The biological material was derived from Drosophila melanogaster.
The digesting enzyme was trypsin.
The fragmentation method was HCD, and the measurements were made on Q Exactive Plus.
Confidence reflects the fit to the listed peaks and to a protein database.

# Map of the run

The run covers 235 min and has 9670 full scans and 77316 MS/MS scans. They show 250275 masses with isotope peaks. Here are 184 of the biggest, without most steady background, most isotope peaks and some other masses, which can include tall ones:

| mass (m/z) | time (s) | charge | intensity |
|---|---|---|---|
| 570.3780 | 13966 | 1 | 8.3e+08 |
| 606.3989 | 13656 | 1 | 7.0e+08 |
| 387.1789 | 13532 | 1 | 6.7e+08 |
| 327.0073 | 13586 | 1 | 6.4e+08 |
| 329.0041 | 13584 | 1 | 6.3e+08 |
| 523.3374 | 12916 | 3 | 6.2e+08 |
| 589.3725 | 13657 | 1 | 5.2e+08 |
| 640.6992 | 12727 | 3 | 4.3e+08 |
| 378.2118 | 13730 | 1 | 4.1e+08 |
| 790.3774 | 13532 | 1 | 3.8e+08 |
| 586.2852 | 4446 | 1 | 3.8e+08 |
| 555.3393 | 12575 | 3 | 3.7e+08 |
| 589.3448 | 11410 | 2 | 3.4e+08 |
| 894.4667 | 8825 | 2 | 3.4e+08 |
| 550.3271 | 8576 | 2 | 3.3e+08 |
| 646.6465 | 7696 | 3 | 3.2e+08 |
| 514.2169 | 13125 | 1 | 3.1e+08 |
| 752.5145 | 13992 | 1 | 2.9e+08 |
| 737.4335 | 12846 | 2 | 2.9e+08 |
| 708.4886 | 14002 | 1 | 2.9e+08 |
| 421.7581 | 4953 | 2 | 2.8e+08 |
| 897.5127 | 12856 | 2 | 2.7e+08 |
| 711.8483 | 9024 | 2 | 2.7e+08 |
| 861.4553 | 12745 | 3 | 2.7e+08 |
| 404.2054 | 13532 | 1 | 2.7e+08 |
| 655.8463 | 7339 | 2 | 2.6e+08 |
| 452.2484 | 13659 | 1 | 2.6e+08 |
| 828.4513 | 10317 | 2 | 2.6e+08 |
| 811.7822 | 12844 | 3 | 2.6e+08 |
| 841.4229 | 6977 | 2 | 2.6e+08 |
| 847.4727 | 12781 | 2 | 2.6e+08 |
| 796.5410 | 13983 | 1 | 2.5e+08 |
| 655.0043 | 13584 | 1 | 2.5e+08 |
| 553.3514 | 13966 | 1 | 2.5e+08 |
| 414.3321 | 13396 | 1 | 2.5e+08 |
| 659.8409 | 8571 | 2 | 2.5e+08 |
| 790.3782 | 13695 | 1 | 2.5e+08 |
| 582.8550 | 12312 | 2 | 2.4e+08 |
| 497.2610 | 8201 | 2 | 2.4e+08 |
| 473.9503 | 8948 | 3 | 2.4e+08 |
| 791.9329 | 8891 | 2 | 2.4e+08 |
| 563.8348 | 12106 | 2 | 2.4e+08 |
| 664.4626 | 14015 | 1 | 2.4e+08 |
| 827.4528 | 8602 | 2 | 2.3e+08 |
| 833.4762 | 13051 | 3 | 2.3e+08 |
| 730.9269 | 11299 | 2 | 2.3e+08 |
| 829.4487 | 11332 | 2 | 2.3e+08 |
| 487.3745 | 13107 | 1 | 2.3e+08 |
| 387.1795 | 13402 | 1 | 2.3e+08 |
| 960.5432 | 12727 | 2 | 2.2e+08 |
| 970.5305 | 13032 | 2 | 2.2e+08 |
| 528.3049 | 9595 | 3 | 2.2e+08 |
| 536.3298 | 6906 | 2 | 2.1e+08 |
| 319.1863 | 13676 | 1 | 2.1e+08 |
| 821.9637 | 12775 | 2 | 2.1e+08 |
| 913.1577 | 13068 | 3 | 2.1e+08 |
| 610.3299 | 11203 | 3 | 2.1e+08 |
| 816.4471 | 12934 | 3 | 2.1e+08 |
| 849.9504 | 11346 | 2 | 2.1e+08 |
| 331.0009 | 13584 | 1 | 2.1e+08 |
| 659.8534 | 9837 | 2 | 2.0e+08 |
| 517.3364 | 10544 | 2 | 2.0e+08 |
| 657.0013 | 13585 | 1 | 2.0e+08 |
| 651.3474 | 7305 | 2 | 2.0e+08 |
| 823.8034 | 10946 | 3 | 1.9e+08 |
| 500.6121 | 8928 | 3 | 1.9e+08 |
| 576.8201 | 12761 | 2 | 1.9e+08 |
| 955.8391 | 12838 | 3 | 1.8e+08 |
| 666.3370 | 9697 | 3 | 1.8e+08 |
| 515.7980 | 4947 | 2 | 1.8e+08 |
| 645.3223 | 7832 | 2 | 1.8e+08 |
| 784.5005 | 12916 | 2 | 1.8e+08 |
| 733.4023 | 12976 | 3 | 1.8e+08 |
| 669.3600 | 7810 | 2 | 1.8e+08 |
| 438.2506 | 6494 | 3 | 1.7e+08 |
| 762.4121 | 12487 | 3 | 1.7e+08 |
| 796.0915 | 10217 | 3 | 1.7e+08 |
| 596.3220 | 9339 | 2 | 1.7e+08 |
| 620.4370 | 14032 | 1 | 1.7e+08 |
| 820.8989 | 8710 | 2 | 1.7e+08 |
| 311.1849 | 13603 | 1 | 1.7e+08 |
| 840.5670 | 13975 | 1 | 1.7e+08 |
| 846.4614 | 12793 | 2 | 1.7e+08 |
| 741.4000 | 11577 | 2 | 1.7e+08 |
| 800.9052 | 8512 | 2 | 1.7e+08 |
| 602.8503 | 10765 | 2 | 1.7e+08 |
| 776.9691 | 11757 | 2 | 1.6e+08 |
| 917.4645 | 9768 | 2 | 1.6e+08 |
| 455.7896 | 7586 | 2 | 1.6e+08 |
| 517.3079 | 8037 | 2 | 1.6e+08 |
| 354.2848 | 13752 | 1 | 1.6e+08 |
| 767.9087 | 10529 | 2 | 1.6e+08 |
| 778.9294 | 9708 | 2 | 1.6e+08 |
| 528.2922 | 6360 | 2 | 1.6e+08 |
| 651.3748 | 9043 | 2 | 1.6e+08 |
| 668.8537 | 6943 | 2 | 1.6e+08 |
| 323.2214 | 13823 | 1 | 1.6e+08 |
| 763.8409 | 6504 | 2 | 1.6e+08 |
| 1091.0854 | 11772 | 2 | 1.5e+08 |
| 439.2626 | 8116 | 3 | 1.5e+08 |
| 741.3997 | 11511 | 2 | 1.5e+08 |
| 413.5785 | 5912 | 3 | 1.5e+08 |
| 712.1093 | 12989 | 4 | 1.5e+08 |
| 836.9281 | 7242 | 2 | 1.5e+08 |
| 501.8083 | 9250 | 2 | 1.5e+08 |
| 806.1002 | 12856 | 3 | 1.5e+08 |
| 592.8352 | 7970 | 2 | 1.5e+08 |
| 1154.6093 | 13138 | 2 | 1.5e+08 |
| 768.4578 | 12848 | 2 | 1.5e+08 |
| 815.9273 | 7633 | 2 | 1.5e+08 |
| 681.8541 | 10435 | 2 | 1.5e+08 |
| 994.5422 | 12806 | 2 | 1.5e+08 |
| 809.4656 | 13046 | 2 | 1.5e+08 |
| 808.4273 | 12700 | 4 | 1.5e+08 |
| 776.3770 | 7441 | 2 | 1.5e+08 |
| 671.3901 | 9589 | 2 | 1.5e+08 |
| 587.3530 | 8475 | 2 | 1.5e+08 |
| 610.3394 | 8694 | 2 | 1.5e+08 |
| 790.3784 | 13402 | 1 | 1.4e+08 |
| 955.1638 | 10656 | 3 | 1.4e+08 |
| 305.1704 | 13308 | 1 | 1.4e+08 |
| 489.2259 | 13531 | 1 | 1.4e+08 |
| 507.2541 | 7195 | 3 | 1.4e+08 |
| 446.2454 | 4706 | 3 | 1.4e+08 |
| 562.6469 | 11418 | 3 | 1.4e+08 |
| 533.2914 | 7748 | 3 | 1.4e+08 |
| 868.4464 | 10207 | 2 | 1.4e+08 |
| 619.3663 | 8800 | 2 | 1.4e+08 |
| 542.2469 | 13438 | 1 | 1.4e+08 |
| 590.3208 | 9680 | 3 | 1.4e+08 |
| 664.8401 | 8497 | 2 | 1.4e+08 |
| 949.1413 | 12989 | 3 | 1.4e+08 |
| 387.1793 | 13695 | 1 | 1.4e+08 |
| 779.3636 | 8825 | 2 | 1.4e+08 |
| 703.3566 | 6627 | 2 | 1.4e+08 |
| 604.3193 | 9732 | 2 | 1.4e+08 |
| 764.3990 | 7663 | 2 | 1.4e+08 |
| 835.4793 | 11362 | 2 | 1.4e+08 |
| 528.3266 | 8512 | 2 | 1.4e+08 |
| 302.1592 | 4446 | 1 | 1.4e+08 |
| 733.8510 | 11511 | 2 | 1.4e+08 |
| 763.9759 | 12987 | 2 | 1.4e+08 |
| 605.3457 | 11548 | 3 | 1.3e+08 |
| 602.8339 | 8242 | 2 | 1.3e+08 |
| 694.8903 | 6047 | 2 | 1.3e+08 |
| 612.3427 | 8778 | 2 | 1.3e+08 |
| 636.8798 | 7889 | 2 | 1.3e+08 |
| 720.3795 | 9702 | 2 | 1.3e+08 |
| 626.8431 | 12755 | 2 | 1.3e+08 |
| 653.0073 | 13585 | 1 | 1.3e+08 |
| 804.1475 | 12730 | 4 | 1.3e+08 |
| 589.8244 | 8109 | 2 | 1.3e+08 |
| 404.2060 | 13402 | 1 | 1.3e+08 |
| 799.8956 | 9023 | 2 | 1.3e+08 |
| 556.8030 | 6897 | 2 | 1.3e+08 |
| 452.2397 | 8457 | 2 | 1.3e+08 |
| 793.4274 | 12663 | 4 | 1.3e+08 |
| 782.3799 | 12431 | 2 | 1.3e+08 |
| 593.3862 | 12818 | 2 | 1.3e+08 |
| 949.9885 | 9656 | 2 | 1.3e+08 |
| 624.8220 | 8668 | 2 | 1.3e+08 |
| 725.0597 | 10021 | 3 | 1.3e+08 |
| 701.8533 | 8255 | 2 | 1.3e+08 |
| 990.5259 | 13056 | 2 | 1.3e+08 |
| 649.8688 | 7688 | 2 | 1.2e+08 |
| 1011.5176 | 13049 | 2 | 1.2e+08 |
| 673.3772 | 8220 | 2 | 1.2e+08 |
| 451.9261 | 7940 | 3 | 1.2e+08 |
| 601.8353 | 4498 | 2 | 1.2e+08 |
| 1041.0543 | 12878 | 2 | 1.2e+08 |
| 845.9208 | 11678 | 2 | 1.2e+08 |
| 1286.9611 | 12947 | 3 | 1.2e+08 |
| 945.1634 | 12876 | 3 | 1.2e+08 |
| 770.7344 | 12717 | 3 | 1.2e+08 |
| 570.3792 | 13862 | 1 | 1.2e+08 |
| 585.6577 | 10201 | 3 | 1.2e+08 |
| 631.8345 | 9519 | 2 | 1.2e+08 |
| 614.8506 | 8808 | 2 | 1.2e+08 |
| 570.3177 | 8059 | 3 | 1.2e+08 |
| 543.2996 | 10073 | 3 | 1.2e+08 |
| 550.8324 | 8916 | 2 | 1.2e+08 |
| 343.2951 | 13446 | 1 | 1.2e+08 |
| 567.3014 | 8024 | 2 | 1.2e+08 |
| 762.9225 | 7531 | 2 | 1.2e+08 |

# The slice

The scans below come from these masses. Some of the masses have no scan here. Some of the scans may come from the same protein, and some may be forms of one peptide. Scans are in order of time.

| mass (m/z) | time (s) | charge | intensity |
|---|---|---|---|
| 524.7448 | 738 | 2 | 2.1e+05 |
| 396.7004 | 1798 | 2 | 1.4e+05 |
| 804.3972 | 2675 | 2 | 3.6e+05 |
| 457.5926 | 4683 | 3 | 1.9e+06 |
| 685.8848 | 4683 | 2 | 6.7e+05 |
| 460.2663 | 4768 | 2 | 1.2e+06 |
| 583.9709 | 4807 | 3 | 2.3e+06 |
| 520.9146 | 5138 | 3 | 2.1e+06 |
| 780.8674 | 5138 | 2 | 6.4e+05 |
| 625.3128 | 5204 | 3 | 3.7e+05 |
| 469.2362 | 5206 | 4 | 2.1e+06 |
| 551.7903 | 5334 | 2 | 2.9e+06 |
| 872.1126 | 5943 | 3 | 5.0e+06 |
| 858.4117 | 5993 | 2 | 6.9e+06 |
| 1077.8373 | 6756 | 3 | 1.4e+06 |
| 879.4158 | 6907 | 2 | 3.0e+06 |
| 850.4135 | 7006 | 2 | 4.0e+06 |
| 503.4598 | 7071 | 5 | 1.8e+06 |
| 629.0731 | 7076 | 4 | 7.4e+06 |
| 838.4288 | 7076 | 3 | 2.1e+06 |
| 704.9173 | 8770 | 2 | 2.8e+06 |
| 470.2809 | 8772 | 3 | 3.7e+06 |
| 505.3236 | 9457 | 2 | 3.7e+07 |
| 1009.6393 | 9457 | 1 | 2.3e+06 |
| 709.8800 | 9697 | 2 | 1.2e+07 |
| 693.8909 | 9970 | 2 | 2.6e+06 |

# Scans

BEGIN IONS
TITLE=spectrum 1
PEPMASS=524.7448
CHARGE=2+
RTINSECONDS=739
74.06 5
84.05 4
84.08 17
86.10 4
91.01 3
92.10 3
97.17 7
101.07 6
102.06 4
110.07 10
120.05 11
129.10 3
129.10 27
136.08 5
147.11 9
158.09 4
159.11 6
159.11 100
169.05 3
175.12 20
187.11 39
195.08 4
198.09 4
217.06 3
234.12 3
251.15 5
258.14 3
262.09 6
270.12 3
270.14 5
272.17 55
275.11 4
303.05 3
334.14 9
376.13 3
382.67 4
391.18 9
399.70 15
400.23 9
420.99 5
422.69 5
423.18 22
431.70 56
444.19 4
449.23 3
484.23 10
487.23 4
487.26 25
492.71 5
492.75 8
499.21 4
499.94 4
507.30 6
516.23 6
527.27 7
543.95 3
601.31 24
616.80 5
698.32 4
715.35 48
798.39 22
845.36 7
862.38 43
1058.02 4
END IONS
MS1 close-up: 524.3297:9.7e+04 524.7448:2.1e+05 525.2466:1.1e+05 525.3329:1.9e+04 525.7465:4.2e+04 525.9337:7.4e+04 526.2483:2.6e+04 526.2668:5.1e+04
Fragment matches: 159.11 -> a2; 431.70 -> y7²⁺; 272.17 -> y2; 715.35 -> y6; 862.38 -> y7; 187.11 -> b2; 487.26 -> y4; 601.31 -> y5; 798.39 -> y7-CH4SO; 423.18 -> y7-NH3²⁺; 175.12 -> y1; 399.70 -> y7-CH4SO²⁺; 400.23 -> y3; 334.14 -> b3; 492.75 -> prec-CH4SO²⁺; 845.36 -> y7-NH3; 516.23 -> prec-NH3²⁺; 262.09 -> int M(ox)N; 101.07 -> imm Q; 270.14 -> b3-CH4SO; 422.69 -> y7-H2O²⁺; 84.05 -> imm Q-NH3; 698.32 -> y6-NH3; 444.19 -> int NNSQ; 158.09 -> y1-NH3; 376.13 -> int M(ox)NN
Proposed peptide: SVM(ox)NNSQPR (high, 99%)

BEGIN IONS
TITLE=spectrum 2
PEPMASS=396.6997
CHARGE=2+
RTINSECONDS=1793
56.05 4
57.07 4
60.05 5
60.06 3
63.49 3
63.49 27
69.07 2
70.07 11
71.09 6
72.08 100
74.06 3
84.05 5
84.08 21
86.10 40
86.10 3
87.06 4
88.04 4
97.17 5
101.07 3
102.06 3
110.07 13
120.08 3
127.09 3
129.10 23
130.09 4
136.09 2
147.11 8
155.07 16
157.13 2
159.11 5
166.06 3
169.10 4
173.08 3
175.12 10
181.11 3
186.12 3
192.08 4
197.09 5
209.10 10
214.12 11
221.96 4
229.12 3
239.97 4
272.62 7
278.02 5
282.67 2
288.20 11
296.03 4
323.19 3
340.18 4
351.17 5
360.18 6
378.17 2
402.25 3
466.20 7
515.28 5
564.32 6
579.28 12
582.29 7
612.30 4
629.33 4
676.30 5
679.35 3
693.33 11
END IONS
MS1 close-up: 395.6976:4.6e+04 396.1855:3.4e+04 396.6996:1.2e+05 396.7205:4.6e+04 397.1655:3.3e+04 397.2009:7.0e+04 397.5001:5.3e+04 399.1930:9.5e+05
Fragment matches: 72.08 -> imm V; 86.10 -> imm L/I; 129.10 -> y1-H2O; 84.08 -> imm K-NH3; 579.28 -> y5; 214.12 -> b2; 693.33 -> y6; 147.11 -> y1; 582.29 -> b6-CH4SO; 466.20 -> y4; 676.30 -> y6-NH3; 515.28 -> y5-CH4SO; 197.09 -> b2-NH3; 351.17 -> y3; 88.04 -> imm D; 629.33 -> y6-CH4SO; 130.09 -> y1-NH3; 87.06 -> imm N; 229.12 -> int LD; 186.12 -> a2
Proposed peptide: VNLDM(ox)GK (high, 99%)

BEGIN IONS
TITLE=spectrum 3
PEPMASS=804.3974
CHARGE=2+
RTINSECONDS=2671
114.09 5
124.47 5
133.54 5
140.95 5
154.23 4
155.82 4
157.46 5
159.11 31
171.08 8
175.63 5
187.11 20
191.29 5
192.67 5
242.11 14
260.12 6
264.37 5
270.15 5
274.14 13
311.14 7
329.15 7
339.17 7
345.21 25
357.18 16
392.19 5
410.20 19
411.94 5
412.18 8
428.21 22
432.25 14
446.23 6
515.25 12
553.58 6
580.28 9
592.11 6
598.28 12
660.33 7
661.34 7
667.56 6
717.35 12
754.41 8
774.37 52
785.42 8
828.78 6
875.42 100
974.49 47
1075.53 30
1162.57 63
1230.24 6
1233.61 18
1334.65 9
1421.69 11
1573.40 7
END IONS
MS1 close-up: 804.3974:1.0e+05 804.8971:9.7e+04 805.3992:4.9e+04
Fragment matches: 875.42 -> y9; 1162.57 -> y12; 774.37 -> y8; 974.49 -> y10; 159.11 -> a2; 1075.53 -> y11; 345.21 -> y3; 428.21 -> b5-H2O; 187.11 -> b2; 1233.61 -> y13; 357.18 -> b4-H2O; 242.11 -> int STA-H2O; 432.25 -> y4; 274.14 -> b3; 717.35 -> y7; 515.25 -> b6-H2O; 1421.69 -> y15; 1334.65 -> y14; 660.33 -> y6; 260.12 -> int STA; 446.23 -> b5
Proposed peptide: SVSTASTVTGGNNSPTK (high, 99%)

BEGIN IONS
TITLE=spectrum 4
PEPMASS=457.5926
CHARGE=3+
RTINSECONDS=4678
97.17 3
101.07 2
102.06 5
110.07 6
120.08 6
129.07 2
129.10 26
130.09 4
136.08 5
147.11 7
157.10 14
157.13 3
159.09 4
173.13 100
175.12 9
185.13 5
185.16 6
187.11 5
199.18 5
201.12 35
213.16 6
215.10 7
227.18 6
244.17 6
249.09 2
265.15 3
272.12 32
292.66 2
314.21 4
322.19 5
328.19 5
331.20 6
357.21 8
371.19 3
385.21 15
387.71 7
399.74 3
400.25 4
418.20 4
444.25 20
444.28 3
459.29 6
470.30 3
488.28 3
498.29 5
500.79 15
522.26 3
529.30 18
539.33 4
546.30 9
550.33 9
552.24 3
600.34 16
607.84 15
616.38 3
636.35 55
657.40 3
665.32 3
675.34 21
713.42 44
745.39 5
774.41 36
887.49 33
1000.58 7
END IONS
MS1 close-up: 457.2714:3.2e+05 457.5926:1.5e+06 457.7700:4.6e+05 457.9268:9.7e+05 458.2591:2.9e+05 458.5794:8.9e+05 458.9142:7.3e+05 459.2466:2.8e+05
Fragment matches: 636.35 -> y11²⁺; 774.41 -> y6; 887.49 -> y7; 272.12 -> b3; 129.10 -> a2; 675.34 -> y5; 444.25 -> y7²⁺; 607.84 -> y10²⁺; 385.21 -> int GDVI; 500.79 -> y8²⁺; 157.10 -> b2; 546.30 -> y4; 175.12 -> y1; 550.33 -> y9²⁺; 357.21 -> int VEK; 387.71 -> y6²⁺; 215.10 -> int DV; 1000.58 -> y8; 213.16 -> int VI; 185.16 -> int VI-CO; 227.18 -> int II; 102.06 -> imm E; 199.18 -> int II-CO; 328.19 -> int DVI; 187.11 -> int DV-CO; 418.20 -> y3; 470.30 -> int IVEK; 371.19 -> b4
Proposed peptide: VGDVIIVEKNER (high, 99%)

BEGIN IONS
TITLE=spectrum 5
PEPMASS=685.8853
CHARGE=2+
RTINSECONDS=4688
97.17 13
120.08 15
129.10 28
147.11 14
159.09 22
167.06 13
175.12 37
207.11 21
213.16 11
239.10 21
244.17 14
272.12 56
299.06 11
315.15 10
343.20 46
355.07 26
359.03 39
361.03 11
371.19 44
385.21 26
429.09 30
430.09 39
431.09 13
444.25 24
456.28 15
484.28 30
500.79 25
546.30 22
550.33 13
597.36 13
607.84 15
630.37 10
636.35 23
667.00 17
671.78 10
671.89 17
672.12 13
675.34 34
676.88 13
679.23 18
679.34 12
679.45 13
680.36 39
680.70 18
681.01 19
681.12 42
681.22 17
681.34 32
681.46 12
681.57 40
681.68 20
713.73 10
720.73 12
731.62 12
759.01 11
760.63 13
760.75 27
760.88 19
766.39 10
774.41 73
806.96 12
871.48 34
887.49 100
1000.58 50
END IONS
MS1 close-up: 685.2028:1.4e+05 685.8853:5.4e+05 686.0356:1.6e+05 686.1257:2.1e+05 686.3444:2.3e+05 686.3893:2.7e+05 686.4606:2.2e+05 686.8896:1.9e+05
Same neutral mass as scan 4, in a different charge state and at about the same time. The peaks in common include scan 4's y6, y7, y7²⁺, y8, y8²⁺, y9²⁺, y10²⁺ and y11²⁺.
Fragment matches: 887.49 -> y7; 774.41 -> y6; 272.12 -> b3; 1000.58 -> y8; 343.20 -> a4; 371.19 -> b4; 175.12 -> y1; 675.34 -> y5; 484.28 -> b5; 129.10 -> a2; 385.21 -> int GDVI; 500.79 -> y8²⁺; 444.25 -> y7²⁺; 636.35 -> y11²⁺; 546.30 -> y4; 456.28 -> a5; 607.84 -> y10²⁺; 676.88 -> prec-H2O²⁺; 597.36 -> b6; 550.33 -> y9²⁺
Proposed peptide: VGDVIIVEKNER (high, 99%)

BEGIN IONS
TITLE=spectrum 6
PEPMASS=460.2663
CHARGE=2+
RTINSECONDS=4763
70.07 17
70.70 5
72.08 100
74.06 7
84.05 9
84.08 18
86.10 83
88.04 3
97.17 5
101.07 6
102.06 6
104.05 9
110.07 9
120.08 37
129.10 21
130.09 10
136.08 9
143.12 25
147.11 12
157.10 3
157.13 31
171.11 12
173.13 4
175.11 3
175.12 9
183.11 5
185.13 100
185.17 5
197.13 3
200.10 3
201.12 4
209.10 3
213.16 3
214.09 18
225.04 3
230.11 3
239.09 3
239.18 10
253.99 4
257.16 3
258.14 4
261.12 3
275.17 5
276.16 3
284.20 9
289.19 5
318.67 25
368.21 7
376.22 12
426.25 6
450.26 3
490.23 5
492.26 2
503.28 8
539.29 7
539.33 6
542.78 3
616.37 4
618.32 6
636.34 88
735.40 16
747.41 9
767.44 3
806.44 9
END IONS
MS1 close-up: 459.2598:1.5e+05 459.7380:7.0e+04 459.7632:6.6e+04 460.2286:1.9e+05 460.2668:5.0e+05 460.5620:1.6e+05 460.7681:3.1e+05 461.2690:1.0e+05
Fragment matches: 72.08 -> imm V; 185.13 -> b2; 636.34 -> y5; 86.10 -> imm L/I; 157.13 -> a2; 318.67 -> y5²⁺; 143.12 -> int AV-CO; 129.10 -> y1-H2O; 84.08 -> imm K-NH3; 70.07 -> imm P; 735.40 -> y6; 147.11 -> y1; 171.11 -> int AV; 376.22 -> y3; 130.09 -> y1-NH3; 84.05 -> imm Q-NH3; 284.20 -> b3; 136.08 -> imm Y; 806.44 -> y7; 368.21 -> y6²⁺; 74.06 -> imm T; 618.32 -> y5-H2O; 101.07 -> imm Q; 490.23 -> int PYTQ; 275.17 -> y2; 258.14 -> y2-NH3; 261.12 -> int PY; 230.11 -> int TQ; 257.16 -> y2-H2O; 197.13 -> int VP
Proposed peptide: LAVPYTQK (high, 99%)
Likely also present: FM(ox)TTDEVIHAAK/3 at m/z 460.23, with 289.19 -> y3; 426.25 -> y4; 539.33 -> y5; 767.44 -> y7

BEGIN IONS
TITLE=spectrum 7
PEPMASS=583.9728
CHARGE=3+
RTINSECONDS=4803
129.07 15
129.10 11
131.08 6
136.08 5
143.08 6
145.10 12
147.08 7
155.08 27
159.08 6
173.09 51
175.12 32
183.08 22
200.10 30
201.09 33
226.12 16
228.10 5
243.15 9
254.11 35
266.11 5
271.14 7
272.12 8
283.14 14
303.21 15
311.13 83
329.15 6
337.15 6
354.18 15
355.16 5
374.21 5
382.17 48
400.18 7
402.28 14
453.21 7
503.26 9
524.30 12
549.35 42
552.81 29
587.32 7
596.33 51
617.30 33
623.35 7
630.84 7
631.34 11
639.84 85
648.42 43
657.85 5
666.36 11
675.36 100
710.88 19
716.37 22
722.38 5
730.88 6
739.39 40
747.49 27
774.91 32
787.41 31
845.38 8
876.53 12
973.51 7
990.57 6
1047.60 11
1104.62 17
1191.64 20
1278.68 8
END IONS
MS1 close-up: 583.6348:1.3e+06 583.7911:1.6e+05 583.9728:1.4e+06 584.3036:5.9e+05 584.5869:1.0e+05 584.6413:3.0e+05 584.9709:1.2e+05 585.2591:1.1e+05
Fragment matches: nothing assigned
Proposed peptide: no reliable match
A peptide near this m/z would explain some peaks: TALANM(ox)SASVAVNEQAR/3 at m/z 583.62, with 173.09 -> b2; 175.12 -> y1; 374.21 -> y3; 503.26 -> y4; 617.30 -> y5; 716.37 -> y6; 787.41 -> y7; 973.51 -> y9

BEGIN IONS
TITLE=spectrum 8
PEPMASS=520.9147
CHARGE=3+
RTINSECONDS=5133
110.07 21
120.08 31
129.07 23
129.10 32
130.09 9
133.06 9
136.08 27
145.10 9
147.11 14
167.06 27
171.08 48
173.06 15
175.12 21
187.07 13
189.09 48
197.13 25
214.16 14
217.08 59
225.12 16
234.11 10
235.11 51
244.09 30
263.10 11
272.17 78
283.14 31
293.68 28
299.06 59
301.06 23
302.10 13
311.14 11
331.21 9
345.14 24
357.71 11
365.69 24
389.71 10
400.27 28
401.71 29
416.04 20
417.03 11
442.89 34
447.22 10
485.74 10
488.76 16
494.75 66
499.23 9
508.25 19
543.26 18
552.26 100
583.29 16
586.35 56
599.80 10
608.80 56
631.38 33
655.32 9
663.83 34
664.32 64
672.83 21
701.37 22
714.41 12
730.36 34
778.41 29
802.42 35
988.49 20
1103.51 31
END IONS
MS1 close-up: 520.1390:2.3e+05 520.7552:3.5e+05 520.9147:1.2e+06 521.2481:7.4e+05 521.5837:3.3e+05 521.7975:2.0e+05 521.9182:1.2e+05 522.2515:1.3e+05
Fragment matches: 552.26 -> y9²⁺; 272.17 -> y2; 494.75 -> y8²⁺; 664.32 -> y11-NH3²⁺; 217.08 -> b2; 586.35 -> y4; 608.80 -> y10²⁺; 189.09 -> a2; 802.42 -> y6; 663.83 -> y11-H2O²⁺; 1103.51 -> y9; 244.09 -> int DQ; 401.71 -> y6²⁺; 293.68 -> y4²⁺; 400.27 -> y3; 345.14 -> b3; 701.37 -> y5; 175.12 -> y1; 672.83 -> y11²⁺; 988.49 -> y8; 543.26 -> y9-H2O²⁺; 173.06 -> int DG; 187.07 -> int GE; 302.10 -> int DGE; 599.80 -> y10-H2O²⁺; 485.74 -> y8-H2O²⁺
Proposed peptide: TDQLDGETDWKPR (high, 99%)

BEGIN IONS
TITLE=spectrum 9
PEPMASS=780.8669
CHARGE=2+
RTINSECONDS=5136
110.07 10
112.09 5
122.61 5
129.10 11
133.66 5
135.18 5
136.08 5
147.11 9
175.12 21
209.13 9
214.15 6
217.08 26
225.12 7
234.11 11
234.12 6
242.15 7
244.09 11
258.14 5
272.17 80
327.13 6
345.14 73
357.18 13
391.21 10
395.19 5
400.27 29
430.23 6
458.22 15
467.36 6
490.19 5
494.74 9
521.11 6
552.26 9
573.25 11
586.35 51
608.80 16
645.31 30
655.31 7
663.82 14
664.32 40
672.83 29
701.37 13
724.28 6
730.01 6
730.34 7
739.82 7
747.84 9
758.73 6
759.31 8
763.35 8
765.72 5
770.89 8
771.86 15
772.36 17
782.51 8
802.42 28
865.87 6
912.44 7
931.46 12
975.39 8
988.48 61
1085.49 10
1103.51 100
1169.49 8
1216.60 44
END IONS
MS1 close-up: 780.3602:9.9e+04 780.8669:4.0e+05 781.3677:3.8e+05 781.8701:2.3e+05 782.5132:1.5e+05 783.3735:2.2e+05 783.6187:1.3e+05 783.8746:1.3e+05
The same neutral mass as scan 8, in a different charge state and at about the same time. The peaks in common include that scan's y5, y6, y8, y8²⁺, y9, y9²⁺, y10²⁺ and y11²⁺.
Fragment matches: 1103.51 -> y9; 272.17 -> y2; 345.14 -> b3; 988.48 -> y8; 586.35 -> y4; 1216.60 -> y10; 664.32 -> y11-NH3²⁺; 400.27 -> y3; 672.83 -> y11²⁺; 802.42 -> y6; 217.08 -> b2; 175.12 -> y1; 772.36 -> prec-NH3²⁺; 608.80 -> y10²⁺; 771.86 -> prec-H2O²⁺; 458.22 -> b4; 663.82 -> y11-H2O²⁺; 701.37 -> y5; 357.18 -> int DQL; 931.46 -> y7; 573.25 -> b5; 244.09 -> int DQ; 552.26 -> y9²⁺; 494.74 -> y8²⁺; 759.31 -> b7; 975.39 -> b9; 242.15 -> int QL; 730.34 -> y12²⁺; 430.23 -> a4; 327.13 -> b3-H2O; 214.15 -> int QL-CO; 112.09 -> imm R-NH3
Proposed peptide: TDQLDGETDWKPR (high, 99%)

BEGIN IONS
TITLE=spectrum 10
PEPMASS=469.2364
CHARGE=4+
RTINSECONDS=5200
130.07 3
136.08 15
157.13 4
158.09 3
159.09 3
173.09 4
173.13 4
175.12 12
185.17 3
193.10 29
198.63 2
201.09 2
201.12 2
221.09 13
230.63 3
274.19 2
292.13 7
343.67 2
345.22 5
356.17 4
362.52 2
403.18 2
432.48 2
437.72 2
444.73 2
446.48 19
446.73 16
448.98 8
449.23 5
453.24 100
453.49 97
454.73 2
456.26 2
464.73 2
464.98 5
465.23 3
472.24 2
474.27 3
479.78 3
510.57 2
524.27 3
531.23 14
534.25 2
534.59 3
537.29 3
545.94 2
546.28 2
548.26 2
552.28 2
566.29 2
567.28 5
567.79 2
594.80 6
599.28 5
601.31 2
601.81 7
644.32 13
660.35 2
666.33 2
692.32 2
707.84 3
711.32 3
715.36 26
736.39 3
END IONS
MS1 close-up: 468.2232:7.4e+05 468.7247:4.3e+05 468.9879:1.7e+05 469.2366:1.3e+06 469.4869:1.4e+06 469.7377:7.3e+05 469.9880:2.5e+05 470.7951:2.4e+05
Fragment matches: 453.24 -> prec-CH4SO⁴⁺; 453.49 -> prec-CH4SO⁴⁺ isotope; 175.12 -> y1; 594.80 -> y9²⁺; 345.22 -> y3; 464.98 -> prec-NH3⁴⁺; 567.28 -> b13³⁺; 599.28 -> b9-NH3²⁺; 707.84 -> y11²⁺; 230.63 -> b3²⁺; 524.27 -> y12³⁺; 534.59 -> b12³⁺ isotope; 474.27 -> y4; 158.09 -> y1-NH3; 465.23 -> prec-NH3⁴⁺ isotope; 159.09 -> imm W; 464.73 -> prec-H2O⁴⁺; 534.25 -> b12³⁺; 274.19 -> y2; 456.26 -> y4-H2O; 660.35 -> y5; 432.48 -> y13⁴⁺; 566.29 -> y8²⁺; 510.57 -> b11³⁺; 362.52 -> b8³⁺; 343.67 -> b5²⁺; 472.24 -> y11³⁺; 692.32 -> b10-NH3²⁺
Proposed peptide: M(ox)RRPEGWREWEAVR (high, 99%)
Likely also present: GYAIQC(nem)R/2 at m/z 468.22, with 221.09 -> b2; 292.13 -> b3; 403.18 -> y2; 531.23 -> y3; 644.32 -> y4; 715.36 -> y5

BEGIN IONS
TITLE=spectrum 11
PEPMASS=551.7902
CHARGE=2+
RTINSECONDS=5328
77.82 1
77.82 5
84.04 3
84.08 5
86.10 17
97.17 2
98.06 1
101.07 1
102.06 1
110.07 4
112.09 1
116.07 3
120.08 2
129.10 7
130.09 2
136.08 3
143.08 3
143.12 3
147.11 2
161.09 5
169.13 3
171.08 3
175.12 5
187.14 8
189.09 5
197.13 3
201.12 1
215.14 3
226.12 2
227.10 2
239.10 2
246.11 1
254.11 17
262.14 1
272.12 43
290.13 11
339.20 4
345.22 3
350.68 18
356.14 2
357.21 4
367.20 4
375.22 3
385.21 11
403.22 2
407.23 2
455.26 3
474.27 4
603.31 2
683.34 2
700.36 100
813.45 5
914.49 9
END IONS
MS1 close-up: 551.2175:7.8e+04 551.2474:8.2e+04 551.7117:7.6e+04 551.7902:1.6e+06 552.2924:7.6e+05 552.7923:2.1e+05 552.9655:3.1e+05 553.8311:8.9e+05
Fragment matches: 700.36 -> y6; 272.12 -> b3-H2O; 350.68 -> y6²⁺; 86.10 -> imm L/I; 385.21 -> b4-H2O; 290.13 -> b3; 914.49 -> y8; 187.14 -> int TI-CO; 161.09 -> a2; 189.09 -> b2; 175.12 -> y1; 813.45 -> y7; 474.27 -> y4; 345.22 -> y3; 375.22 -> a4; 215.14 -> int TI; 84.04 -> imm E-H2O; 197.13 -> int TI-H2O; 171.08 -> b2-H2O; 603.31 -> y5; 227.10 -> int PE; 407.23 -> y7²⁺; 403.22 -> b4; 356.14 -> int PEE; 683.34 -> y6-NH3; 102.06 -> imm E; 112.09 -> imm R-NH3; 262.14 -> a3
Proposed peptide: STTIPEELGR (high, 99%)

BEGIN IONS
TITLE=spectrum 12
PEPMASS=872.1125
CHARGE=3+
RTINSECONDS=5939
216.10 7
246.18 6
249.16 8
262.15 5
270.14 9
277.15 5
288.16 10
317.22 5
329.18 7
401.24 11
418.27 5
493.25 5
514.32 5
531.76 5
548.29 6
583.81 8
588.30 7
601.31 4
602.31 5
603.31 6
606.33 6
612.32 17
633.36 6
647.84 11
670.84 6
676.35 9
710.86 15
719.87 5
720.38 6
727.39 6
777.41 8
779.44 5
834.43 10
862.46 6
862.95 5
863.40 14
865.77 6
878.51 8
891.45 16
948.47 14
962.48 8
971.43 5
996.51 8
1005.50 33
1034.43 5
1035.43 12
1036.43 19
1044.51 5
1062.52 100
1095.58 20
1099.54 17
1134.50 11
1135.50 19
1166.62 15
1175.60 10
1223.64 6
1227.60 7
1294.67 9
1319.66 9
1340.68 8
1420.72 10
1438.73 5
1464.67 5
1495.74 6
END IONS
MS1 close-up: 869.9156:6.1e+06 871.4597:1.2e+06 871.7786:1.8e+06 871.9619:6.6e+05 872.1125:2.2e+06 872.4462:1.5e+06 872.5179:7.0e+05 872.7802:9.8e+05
Fragment matches: 1062.52 -> y14; 1005.50 -> y13; 1095.58 -> b11; 612.32 -> b13²⁺; 891.45 -> y11; 1166.62 -> b12; 710.86 -> b16-H2O²⁺; 948.47 -> y12; 401.24 -> y4-NH3; 647.84 -> b14²⁺; 1175.60 -> y15; 834.43 -> y10; 1420.72 -> b16-H2O; 1294.67 -> b14; 676.35 -> b15²⁺; 1319.66 -> y17; 777.41 -> y9; 583.81 -> b12²⁺; 996.51 -> b10; 329.18 -> int AGSI; 216.10 -> int AGS; 588.30 -> y15²⁺; 633.36 -> y7; 865.77 -> prec-H2O³⁺; 720.38 -> y8; 603.31 -> b13-H2O²⁺; 1223.64 -> b13; 548.29 -> b11²⁺; 531.76 -> y14²⁺; 418.27 -> y4; 1044.51 -> y14-H2O; 317.22 -> y3; 1438.73 -> b16; 719.87 -> b16²⁺
Proposed peptide: LAQLTHTSSGVAGAGSIGGGGGGSGSATGIK picked at isotope +1 (high, 99%)

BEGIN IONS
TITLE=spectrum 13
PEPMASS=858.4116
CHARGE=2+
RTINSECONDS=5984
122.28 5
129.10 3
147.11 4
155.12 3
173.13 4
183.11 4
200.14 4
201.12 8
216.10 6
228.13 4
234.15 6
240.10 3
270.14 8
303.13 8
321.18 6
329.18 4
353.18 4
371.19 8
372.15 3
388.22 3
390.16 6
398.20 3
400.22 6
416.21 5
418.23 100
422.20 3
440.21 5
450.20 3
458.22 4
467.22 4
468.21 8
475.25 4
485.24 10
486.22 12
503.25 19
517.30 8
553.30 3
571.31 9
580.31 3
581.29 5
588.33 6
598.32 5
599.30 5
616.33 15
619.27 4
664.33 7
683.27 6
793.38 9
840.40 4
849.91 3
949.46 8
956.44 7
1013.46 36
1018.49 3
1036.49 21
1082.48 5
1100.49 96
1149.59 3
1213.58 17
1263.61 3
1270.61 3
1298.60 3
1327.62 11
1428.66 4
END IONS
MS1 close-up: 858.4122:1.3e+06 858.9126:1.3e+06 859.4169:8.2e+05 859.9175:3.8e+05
Fragment matches: 418.23 -> y4; 1100.49 -> y10; 1013.46 -> y9; 1036.49 -> y10-CH4SO; 503.25 -> b5; 1213.58 -> y11; 616.33 -> b6; 486.22 -> b5-NH3; 1327.62 -> y12; 485.24 -> b5-H2O; 793.38 -> y7; 201.12 -> b2; 517.30 -> y5; 303.13 -> int STN; 371.19 -> b4-H2O; 270.14 -> b3-H2O; 949.46 -> y9-CH4SO; 956.44 -> y8; 664.33 -> y6; 216.10 -> int TN; 390.16 -> int SSTN; 234.15 -> y2; 588.33 -> a6; 321.18 -> y3; 400.22 -> y4-H2O; 599.30 -> b6-NH3; 598.32 -> b6-H2O; 416.21 -> int STNI; 1082.48 -> y10-H2O; 228.13 -> int NI; 183.11 -> b2-H2O; 329.18 -> int TNI; 147.11 -> y1; 1428.66 -> y13; 200.14 -> int NI-CO; 475.25 -> a5; 173.13 -> a2; 1298.60 -> b12; 1149.59 -> y11-CH4SO; 129.10 -> y1-H2O
Proposed peptide: LSSTNISGYEM(ox)VPSSK (high, 99%)

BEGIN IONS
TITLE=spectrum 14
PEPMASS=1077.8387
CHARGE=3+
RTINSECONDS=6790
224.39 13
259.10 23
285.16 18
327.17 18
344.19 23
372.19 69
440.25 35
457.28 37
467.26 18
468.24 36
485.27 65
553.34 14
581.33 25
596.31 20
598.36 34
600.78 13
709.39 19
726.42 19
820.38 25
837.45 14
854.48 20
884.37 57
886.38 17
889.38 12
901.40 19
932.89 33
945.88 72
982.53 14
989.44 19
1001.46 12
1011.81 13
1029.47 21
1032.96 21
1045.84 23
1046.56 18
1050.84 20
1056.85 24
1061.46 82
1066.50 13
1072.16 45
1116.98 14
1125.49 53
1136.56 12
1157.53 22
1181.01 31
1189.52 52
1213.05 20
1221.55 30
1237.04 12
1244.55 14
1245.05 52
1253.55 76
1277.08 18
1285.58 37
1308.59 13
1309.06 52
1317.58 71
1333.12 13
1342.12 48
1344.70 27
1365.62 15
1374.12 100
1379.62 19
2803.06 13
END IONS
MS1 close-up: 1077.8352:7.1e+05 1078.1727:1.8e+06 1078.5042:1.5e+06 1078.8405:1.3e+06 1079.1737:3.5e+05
Fragment matches: 1374.12 -> y26²⁺; 1061.46 -> y21²⁺; 1253.55 -> y24²⁺; 1317.58 -> y25²⁺; 372.19 -> b4; 485.27 -> b5; 884.37 -> y7; 1125.49 -> y22²⁺; 1309.06 -> y25-NH3²⁺; 1189.52 -> y23²⁺; 1245.05 -> y24-NH3²⁺; 1342.12 -> y26-CH4SO²⁺; 1072.16 -> prec-NH3³⁺; 457.28 -> a5; 1285.58 -> y25-CH4SO²⁺; 468.24 -> b5-NH3; 598.36 -> b6; 932.89 -> y18²⁺; 1181.01 -> y23-NH3²⁺; 1221.55 -> y24-CH4SO²⁺; 581.33 -> b6-NH3; 820.38 -> y7-CH4SO; 259.10 -> int SGN; 344.19 -> a4; 1157.53 -> y23-CH4SO²⁺; 1029.47 -> y21-CH4SO²⁺; 1032.96 -> y20²⁺; 854.48 -> b8; 989.44 -> y19²⁺; 709.39 -> b7-NH3; 726.42 -> b7; 285.16 -> int GNI; 467.26 -> b5-H2O; 1365.62 -> y26-NH3²⁺; 982.53 -> b9; 1244.55 -> y24-H2O²⁺; 837.45 -> b8-NH3; 1116.98 -> y22-NH3²⁺; 600.78 -> y10²⁺; 889.38 -> y17²⁺
Proposed peptide: LSGNILQQQQGSLSSSSSGGDSTKPM(ox)M(ox)FGNR (fairly high, 90%)

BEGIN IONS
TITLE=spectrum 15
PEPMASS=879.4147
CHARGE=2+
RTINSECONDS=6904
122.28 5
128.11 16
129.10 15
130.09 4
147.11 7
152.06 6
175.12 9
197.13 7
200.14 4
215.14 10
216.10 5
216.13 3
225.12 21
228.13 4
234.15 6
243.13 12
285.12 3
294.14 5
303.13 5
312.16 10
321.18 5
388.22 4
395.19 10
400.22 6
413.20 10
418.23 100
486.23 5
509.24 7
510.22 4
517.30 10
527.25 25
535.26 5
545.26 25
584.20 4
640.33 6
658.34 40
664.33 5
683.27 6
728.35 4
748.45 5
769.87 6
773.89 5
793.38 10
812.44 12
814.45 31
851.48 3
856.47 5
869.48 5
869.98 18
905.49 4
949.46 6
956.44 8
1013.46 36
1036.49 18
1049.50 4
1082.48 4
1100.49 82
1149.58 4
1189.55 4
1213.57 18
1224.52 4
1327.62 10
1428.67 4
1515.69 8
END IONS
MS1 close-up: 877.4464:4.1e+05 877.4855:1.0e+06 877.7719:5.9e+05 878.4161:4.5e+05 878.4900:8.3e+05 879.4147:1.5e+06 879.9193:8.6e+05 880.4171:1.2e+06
Against scan 13, the neutral mass is about 42.01 Da heavier. Shared peaks include scan 13's y6, y7, y8, y9, y10, y11, y12 and y13. Shifted by that mass: scan 13's b2 to 243.13, b5 to 545.26, b6 to 658.34.
Fragment matches: 418.23 -> y4; 1100.49 -> y10; 658.34 -> b6; 1013.46 -> y9; 527.25 -> b5-H2O; 545.26 -> b5; 225.12 -> b2-H2O; 1036.49 -> y10-CH4SO; 1213.57 -> y11; 128.11 -> a1; 129.10 -> y1-H2O; 243.13 -> b2; 215.14 -> a2; 413.20 -> b4-H2O; 793.38 -> y7; 312.16 -> b3-H2O; 1327.62 -> y12; 517.30 -> y5; 1515.69 -> y14; 956.44 -> y8; 147.11 -> y1; 197.13 -> int VP; 949.46 -> y9-CH4SO; 640.33 -> b6-H2O; 234.15 -> y2; 400.22 -> y4-H2O; 664.33 -> y6; 303.13 -> int STN; 216.10 -> int TN; 321.18 -> y3; 228.13 -> int NI; 130.09 -> y1-NH3; 1082.48 -> y10-H2O; 1428.67 -> y13; 200.14 -> int NI-CO; 728.35 -> b7-NH3; 1149.58 -> y11-CH4SO; 216.13 -> y2-H2O; 285.12 -> int STN-H2O
Proposed peptide: (ac)-LSSTNISGYEM(ox)VPSSK (medium, 80%)

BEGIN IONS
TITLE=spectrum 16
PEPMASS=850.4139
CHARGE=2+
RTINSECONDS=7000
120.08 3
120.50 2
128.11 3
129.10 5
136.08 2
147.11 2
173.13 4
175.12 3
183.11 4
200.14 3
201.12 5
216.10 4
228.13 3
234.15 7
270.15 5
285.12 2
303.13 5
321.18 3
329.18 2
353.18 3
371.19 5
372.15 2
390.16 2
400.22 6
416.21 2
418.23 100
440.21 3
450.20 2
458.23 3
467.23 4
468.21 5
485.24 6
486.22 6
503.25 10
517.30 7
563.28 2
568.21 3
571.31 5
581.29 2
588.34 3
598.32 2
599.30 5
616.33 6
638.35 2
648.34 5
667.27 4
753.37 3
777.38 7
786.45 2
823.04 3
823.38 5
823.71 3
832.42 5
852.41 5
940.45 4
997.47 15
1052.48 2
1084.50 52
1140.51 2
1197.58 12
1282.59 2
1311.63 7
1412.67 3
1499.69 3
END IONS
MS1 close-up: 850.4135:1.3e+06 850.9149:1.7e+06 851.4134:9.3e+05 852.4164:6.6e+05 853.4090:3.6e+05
Compared with scan 13, the neutral mass is about 16.00 Da lighter. Recurring here: that scan's b2, b5, b6, y1, y2, y3, y4 and y5. Shifted by that mass: that scan's b12 to 1282.59, y6 to 648.34, y7 to 777.38, y8 to 940.45, y9 to 997.47.
Fragment matches: 418.23 -> y4; 1084.50 -> y10; 997.47 -> y9; 1197.58 -> y11; 503.25 -> b5; 517.30 -> y5; 777.38 -> y7; 234.15 -> y2; 1311.63 -> y12; 400.22 -> y4-H2O; 616.33 -> b6; 486.22 -> b5-NH3; 485.24 -> b5-H2O; 201.12 -> b2; 371.19 -> b4-H2O; 303.13 -> int STN; 270.15 -> b3-H2O; 129.10 -> y1-H2O; 648.34 -> y6; 940.45 -> y8; 183.11 -> b2-H2O; 216.10 -> int TN; 173.13 -> a2; 200.14 -> int NI-CO; 321.18 -> y3; 228.13 -> int NI; 588.34 -> a6; 1412.67 -> y13; 390.16 -> int SSTN; 1282.59 -> b12; 147.11 -> y1; 598.32 -> b6-H2O; 329.18 -> int TNI; 416.21 -> int STNI; 285.12 -> int STN-H2O; 136.08 -> imm Y
Proposed peptide: LSSTNISGYEMVPSSK (high, 99%)

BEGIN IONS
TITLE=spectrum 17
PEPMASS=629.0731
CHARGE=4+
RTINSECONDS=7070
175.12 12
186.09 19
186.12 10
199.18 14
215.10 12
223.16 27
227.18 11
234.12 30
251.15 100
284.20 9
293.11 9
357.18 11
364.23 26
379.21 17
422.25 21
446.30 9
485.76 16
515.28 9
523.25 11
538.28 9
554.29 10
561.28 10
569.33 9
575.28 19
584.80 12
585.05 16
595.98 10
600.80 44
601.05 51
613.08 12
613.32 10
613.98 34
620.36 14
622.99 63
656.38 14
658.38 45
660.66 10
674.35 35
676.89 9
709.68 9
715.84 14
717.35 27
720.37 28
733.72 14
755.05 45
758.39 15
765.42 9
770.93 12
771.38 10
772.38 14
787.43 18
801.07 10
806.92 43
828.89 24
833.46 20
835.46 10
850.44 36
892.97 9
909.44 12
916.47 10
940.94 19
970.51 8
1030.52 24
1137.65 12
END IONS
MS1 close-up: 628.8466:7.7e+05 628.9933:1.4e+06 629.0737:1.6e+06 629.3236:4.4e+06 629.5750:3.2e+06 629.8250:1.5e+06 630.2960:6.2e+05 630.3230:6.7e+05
Fragment matches: 251.15 -> b2; 601.05 -> y21⁴⁺ isotope; 755.05 -> y20³⁺; 600.80 -> y21⁴⁺; 720.37 -> y6; 717.35 -> y19³⁺; 223.16 -> a2; 364.23 -> b3; 828.89 -> y14²⁺; 833.46 -> y7; 940.94 -> y16²⁺; 485.76 -> y8²⁺; 656.38 -> y6-CH4SO; 772.38 -> b14²⁺; 613.08 -> prec-CH4SO⁴⁺; 613.32 -> prec-CH4SO⁴⁺ isotope; 771.38 -> y13²⁺; 554.29 -> y9²⁺; 284.20 -> int LGI; 970.51 -> y8
Proposed peptide: IHLGIVSHDADTFHHIGQM(ox)IQK (fairly high, 90%)

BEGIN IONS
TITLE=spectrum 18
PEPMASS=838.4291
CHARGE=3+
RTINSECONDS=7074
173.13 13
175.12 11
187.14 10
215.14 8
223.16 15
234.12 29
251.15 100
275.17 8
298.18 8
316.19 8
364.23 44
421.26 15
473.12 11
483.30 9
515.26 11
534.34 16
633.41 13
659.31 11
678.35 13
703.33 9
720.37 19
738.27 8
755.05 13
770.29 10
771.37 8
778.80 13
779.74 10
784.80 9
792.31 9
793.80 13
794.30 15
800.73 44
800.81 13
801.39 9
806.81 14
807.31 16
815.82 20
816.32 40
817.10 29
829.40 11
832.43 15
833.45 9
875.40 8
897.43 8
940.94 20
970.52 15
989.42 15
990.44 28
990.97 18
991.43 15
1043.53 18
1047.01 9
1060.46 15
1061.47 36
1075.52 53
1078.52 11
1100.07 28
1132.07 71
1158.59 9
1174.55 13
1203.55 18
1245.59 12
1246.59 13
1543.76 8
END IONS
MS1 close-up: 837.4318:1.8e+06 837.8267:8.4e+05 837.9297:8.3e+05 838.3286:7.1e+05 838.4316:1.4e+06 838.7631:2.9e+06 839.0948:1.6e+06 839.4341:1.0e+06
The same neutral mass as scan 17, in a different charge state and at about the same time. Recurring here: that scan's b2, b3, y6, y7, y8, y16²⁺ and y20³⁺.
Fragment matches: 251.15 -> b2; 1132.07 -> y20²⁺; 1075.52 -> y19²⁺; 364.23 -> b3; 800.73 -> y21³⁺; 817.10 -> prec-CH4SO³⁺; 1100.07 -> y20-CH4SO²⁺; 940.94 -> y16²⁺; 720.37 -> y6; 1043.53 -> y19-CH4SO²⁺; 534.34 -> b5; 970.52 -> y8; 223.16 -> a2; 421.26 -> b4; 832.43 -> prec-H2O³⁺; 755.05 -> y20³⁺; 678.35 -> y11²⁺; 633.41 -> b6; 1047.01 -> y18²⁺; 1158.59 -> b11; 833.45 -> y7; 275.17 -> y2; 1543.76 -> b14; 897.43 -> y15²⁺
Proposed peptide: IHLGIVSHDADTFHHIGQM(ox)IQK (high, 99%)
Likely also present: TITIALADGGTPDNTGR/2 at m/z 836.93, with 175.12 -> y1; 215.14 -> b2; 316.19 -> b3; 659.31 -> y6; 989.42 -> y10; 1060.46 -> y11

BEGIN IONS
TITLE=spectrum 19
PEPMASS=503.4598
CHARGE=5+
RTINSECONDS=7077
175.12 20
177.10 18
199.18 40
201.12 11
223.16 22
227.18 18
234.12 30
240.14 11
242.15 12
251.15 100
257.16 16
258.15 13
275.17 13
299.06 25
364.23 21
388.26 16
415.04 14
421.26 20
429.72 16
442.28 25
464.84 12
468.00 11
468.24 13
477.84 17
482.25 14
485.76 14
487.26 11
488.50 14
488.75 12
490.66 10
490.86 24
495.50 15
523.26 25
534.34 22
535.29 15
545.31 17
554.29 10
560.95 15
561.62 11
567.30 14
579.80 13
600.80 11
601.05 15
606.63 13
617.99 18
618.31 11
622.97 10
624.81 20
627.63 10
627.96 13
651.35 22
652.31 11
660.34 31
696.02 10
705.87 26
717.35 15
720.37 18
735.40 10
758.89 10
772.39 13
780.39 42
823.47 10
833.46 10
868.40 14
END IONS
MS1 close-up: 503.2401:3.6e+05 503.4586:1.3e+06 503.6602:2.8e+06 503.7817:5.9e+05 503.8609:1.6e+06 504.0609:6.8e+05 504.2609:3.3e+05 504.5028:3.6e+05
Same neutral mass as scan 17, in a different charge state and at about the same time. The peaks in common include that scan's b2, b3, b14²⁺, y6, y7, y8²⁺, y9²⁺ and y19³⁺.
Fragment matches: 251.15 -> b2; 660.34 -> b18³⁺; 490.86 -> prec-CH4SO⁵⁺ isotope; 223.16 -> a2; 534.34 -> b5; 364.23 -> b3; 421.26 -> b4; 720.37 -> y6; 388.26 -> y3; 257.16 -> y2-H2O; 535.29 -> y4; 560.95 -> b15³⁺; 717.35 -> y19³⁺; 485.76 -> y8²⁺; 579.80 -> b11²⁺; 627.96 -> y16³⁺ isotope; 772.39 -> b14²⁺; 258.15 -> y2-NH3; 275.17 -> y2; 554.29 -> y9²⁺; 833.46 -> y7; 627.63 -> y16³⁺; 490.66 -> prec-CH4SO⁵⁺
Proposed peptide: IHLGIVSHDADTFHHIGQM(ox)IQK (high, 99%)

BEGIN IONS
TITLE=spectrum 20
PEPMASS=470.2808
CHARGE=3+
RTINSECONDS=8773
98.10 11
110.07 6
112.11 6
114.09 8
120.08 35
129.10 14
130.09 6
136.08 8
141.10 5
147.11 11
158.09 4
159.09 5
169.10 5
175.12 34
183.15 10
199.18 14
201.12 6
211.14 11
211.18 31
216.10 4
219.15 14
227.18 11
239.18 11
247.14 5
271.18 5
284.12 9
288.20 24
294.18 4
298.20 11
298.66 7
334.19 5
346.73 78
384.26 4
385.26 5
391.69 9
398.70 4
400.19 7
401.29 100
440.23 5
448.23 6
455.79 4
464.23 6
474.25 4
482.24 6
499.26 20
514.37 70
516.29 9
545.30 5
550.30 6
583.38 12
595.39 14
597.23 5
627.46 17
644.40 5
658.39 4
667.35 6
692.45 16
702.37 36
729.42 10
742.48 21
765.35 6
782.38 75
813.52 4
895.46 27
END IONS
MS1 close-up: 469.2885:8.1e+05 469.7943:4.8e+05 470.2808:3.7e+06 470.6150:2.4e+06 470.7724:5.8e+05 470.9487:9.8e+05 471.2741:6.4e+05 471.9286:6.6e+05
Fragment matches: 401.29 -> y3; 782.38 -> b7; 514.37 -> y4; 175.12 -> y1; 895.46 -> b8; 288.20 -> y2; 742.48 -> y6; 499.26 -> b4; 627.46 -> y5; 199.18 -> int LI-CO; 583.38 -> y10²⁺; 227.18 -> int LI; 284.12 -> int PAD; 391.69 -> b7²⁺; 400.19 -> b3; 298.66 -> b5²⁺; 667.35 -> b6; 482.24 -> b4-NH3; 448.23 -> b8²⁺; 765.35 -> b7-NH3; 271.18 -> y2-NH3; 169.10 -> int PA; 141.10 -> int PA-CO; 384.26 -> y3-NH3; 158.09 -> y1-NH3; 455.79 -> y8²⁺; 813.52 -> y7; 216.10 -> a2
Proposed peptide: NERVPADLILLR (high, 99%)

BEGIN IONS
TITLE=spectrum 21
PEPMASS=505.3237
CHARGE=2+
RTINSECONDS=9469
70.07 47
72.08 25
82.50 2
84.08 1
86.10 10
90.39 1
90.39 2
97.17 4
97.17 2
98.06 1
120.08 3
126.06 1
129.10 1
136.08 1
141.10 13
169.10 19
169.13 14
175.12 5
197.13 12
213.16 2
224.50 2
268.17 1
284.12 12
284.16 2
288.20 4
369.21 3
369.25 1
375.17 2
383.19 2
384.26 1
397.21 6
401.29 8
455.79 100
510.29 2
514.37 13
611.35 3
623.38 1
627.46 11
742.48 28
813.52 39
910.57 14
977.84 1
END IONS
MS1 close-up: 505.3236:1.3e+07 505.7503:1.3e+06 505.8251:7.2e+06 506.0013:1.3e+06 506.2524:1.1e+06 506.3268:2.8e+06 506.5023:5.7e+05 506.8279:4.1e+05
Relative to scan 20, this peptide measures about 399.19 Da lighter. Recurring here: that scan's y1, y2, y3, y4, y5, y6, y7 and y8²⁺. Moved by the same mass: scan 20's b6 to 268.17 (b3 here), b7 to 383.19 (b4 here).
Fragment matches: 455.79 -> y8²⁺; 70.07 -> imm P; 813.52 -> y7; 742.48 -> y6; 72.08 -> imm V; 169.10 -> int PA; 169.13 -> a2; 910.57 -> y8; 514.37 -> y4; 141.10 -> int PA-CO; 197.13 -> b2; 284.12 -> int PAD; 627.46 -> y5; 86.10 -> imm L/I; 401.29 -> y3; 397.21 -> int PADL; 175.12 -> y1; 288.20 -> y2; 510.29 -> int PADLI; 383.19 -> b4; 384.26 -> y3-NH3; 268.17 -> b3; 623.38 -> int PADLIL
Proposed peptide: VPADLILLR (fairly high, 95%); VPADILLLR (very low, 5%)

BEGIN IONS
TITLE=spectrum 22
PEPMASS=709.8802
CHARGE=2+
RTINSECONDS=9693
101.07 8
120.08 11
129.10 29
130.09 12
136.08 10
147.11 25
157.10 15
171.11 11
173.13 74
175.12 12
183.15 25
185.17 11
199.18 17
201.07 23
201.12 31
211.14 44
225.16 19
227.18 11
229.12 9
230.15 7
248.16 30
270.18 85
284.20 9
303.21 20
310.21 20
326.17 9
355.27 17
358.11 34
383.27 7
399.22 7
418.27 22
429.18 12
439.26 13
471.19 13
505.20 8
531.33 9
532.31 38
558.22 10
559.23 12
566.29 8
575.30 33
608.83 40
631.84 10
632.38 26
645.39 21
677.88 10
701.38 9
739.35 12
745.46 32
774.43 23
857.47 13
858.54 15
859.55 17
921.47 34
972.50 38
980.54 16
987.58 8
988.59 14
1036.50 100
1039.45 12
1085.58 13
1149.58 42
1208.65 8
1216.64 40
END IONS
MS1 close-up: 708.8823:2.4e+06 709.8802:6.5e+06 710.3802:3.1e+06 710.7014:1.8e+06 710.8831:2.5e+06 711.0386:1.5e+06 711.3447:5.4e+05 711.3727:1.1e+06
Fragment matches: 1036.50 -> y9; 270.18 -> b3; 1149.58 -> y10; 532.31 -> y5; 972.50 -> y9-CH4SO; 921.47 -> y8; 575.30 -> y10²⁺; 248.16 -> y2; 129.10 -> a2; 147.11 -> y1; 774.43 -> y7; 418.27 -> y4; 645.39 -> y6; 355.27 -> a4; 199.18 -> int LL-CO; 157.10 -> b2; 1085.58 -> y10-CH4SO; 857.47 -> y8-CH4SO; 130.09 -> y1-NH3; 227.18 -> int LL; 171.11 -> int GL; 631.84 -> y11²⁺; 677.88 -> prec-CH4SO²⁺; 284.20 -> int GLL; 229.12 -> int LD; 701.38 -> prec-NH3²⁺; 566.29 -> y10-H2O²⁺; 1208.65 -> b12-CH4SO; 505.20 -> int LDM(ox)E; 230.15 -> y2-H2O; 399.22 -> int GLLD; 383.27 -> b4
Proposed peptide: VGLLDM(ox)EINGLTK (high, 99%)
Likely also present: SIC(nem)EILTLDRK/2 at m/z 708.38, with 201.12 -> b2; 303.21 -> y2; 429.18 -> b3; 531.33 -> y4; 558.22 -> b4; 632.38 -> y5; 745.46 -> y6; 858.54 -> y7; 987.58 -> y8

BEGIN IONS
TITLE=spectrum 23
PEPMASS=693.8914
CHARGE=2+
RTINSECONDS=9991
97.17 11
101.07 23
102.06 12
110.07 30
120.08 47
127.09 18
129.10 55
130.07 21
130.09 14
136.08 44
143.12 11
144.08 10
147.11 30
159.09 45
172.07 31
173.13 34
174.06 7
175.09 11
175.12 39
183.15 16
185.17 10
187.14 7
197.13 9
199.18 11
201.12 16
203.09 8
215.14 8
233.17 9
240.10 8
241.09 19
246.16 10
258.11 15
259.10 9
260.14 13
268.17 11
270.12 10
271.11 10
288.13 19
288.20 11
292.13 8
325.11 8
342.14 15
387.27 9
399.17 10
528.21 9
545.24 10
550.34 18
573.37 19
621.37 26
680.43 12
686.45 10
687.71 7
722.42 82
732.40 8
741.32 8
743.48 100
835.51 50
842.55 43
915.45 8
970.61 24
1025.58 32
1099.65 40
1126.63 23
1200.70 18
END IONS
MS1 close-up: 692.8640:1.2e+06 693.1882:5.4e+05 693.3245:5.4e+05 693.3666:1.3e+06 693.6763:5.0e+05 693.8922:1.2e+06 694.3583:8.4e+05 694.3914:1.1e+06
Fragment matches: 743.48 -> y7; 159.09 -> imm W; 842.55 -> y8; 1099.65 -> y10; 175.12 -> y1; 970.61 -> y9; 101.07 -> imm Q; 573.37 -> y5; 288.13 -> b2; 1200.70 -> y11; 260.14 -> a2; 102.06 -> imm E; 686.45 -> y6; 399.17 -> b3-H2O; 545.24 -> b4; 270.12 -> b2-H2O; 246.16 -> y2; 528.21 -> b4-NH3; 915.45 -> b8
Proposed peptide: WTEQVGLTLIAR (high, 99%)

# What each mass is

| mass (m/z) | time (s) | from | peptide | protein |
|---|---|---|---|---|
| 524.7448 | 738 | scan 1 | SVM(ox)NNSQPR | Phospholipid-transporting ATPase (Q9VK06) |
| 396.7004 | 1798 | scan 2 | VNLDM(ox)GK | Phospholipid-transporting ATPase (Q9VK06) |
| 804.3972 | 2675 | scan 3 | SVSTASTVTGGNNSPTK | Phospholipid-transporting ATPase (Q9VK06) |
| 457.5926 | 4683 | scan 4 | VGDVIIVEKNER | Phospholipid-transporting ATPase (Q9VK06) |
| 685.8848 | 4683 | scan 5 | VGDVIIVEKNER | Phospholipid-transporting ATPase (Q9VK06) |
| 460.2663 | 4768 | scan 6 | LAVPYTQK | Phospholipid-transporting ATPase (Q9VK06) |
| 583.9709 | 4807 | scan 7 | not assigned | - |
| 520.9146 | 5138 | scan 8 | TDQLDGETDWKPR | Phospholipid-transporting ATPase (Q9VK06) |
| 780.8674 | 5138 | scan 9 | TDQLDGETDWKPR | Phospholipid-transporting ATPase (Q9VK06) |
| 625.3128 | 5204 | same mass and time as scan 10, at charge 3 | M(ox)RRPEGWREWEAVR | Phospholipid-transporting ATPase (Q9VK06) |
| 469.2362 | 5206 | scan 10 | M(ox)RRPEGWREWEAVR | Phospholipid-transporting ATPase (Q9VK06) |
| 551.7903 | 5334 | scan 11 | STTIPEELGR | Phospholipid-transporting ATPase (Q9VK06) |
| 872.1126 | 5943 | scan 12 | LAQLTHTSSGVAGAGSIGGGGGGSGSATGIK picked at isotope +1 | Phospholipid-transporting ATPase (Q9VK06) |
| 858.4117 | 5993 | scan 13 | LSSTNISGYEM(ox)VPSSK | Phospholipid-transporting ATPase (Q9VK06) |
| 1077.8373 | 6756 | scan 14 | LSGNILQQQQGSLSSSSSGGDSTKPM(ox)M(ox)FGNR | Phospholipid-transporting ATPase (Q9VK06) |
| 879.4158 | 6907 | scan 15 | (ac)-LSSTNISGYEM(ox)VPSSK (uncertain) | Phospholipid-transporting ATPase (Q9VK06), if the peptide is right |
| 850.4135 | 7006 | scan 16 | LSSTNISGYEMVPSSK | Phospholipid-transporting ATPase (Q9VK06) |
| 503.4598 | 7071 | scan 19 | IHLGIVSHDADTFHHIGQM(ox)IQK | Phospholipid-transporting ATPase (Q9VK06) |
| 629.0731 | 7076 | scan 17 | IHLGIVSHDADTFHHIGQM(ox)IQK | Phospholipid-transporting ATPase (Q9VK06) |
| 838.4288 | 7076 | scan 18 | IHLGIVSHDADTFHHIGQM(ox)IQK | Phospholipid-transporting ATPase (Q9VK06) |
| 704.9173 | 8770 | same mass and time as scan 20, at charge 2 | NERVPADLILLR | Phospholipid-transporting ATPase (Q9VK06) |
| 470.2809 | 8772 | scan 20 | NERVPADLILLR | Phospholipid-transporting ATPase (Q9VK06) |
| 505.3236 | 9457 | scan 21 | VPADLILLR | Phospholipid-transporting ATPase (Q9VK06) |
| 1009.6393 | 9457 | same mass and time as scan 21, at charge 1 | VPADLILLR | Phospholipid-transporting ATPase (Q9VK06) |
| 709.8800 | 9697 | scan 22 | VGLLDM(ox)EINGLTK | Phospholipid-transporting ATPase (Q9VK06) |
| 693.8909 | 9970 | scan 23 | WTEQVGLTLIAR | Phospholipid-transporting ATPase (Q9VK06) |

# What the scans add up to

- Scans 1, 2, 3, 4, 5, 6, 8, 9, 10, 11, 12, 13, 14, 16, 17, 18, 19, 20, 21, 22 and 23: 16 peptides of Phospholipid-transporting ATPase (CG6263, Q9VK06). These scans cover residues 108-138, 317-332, 335-355, 367-387, 458-466, 469-481, 525-531, 551-560, 582-648, 667-683 and 713-724 of its 1256 residues. Scan 15 may belong here too.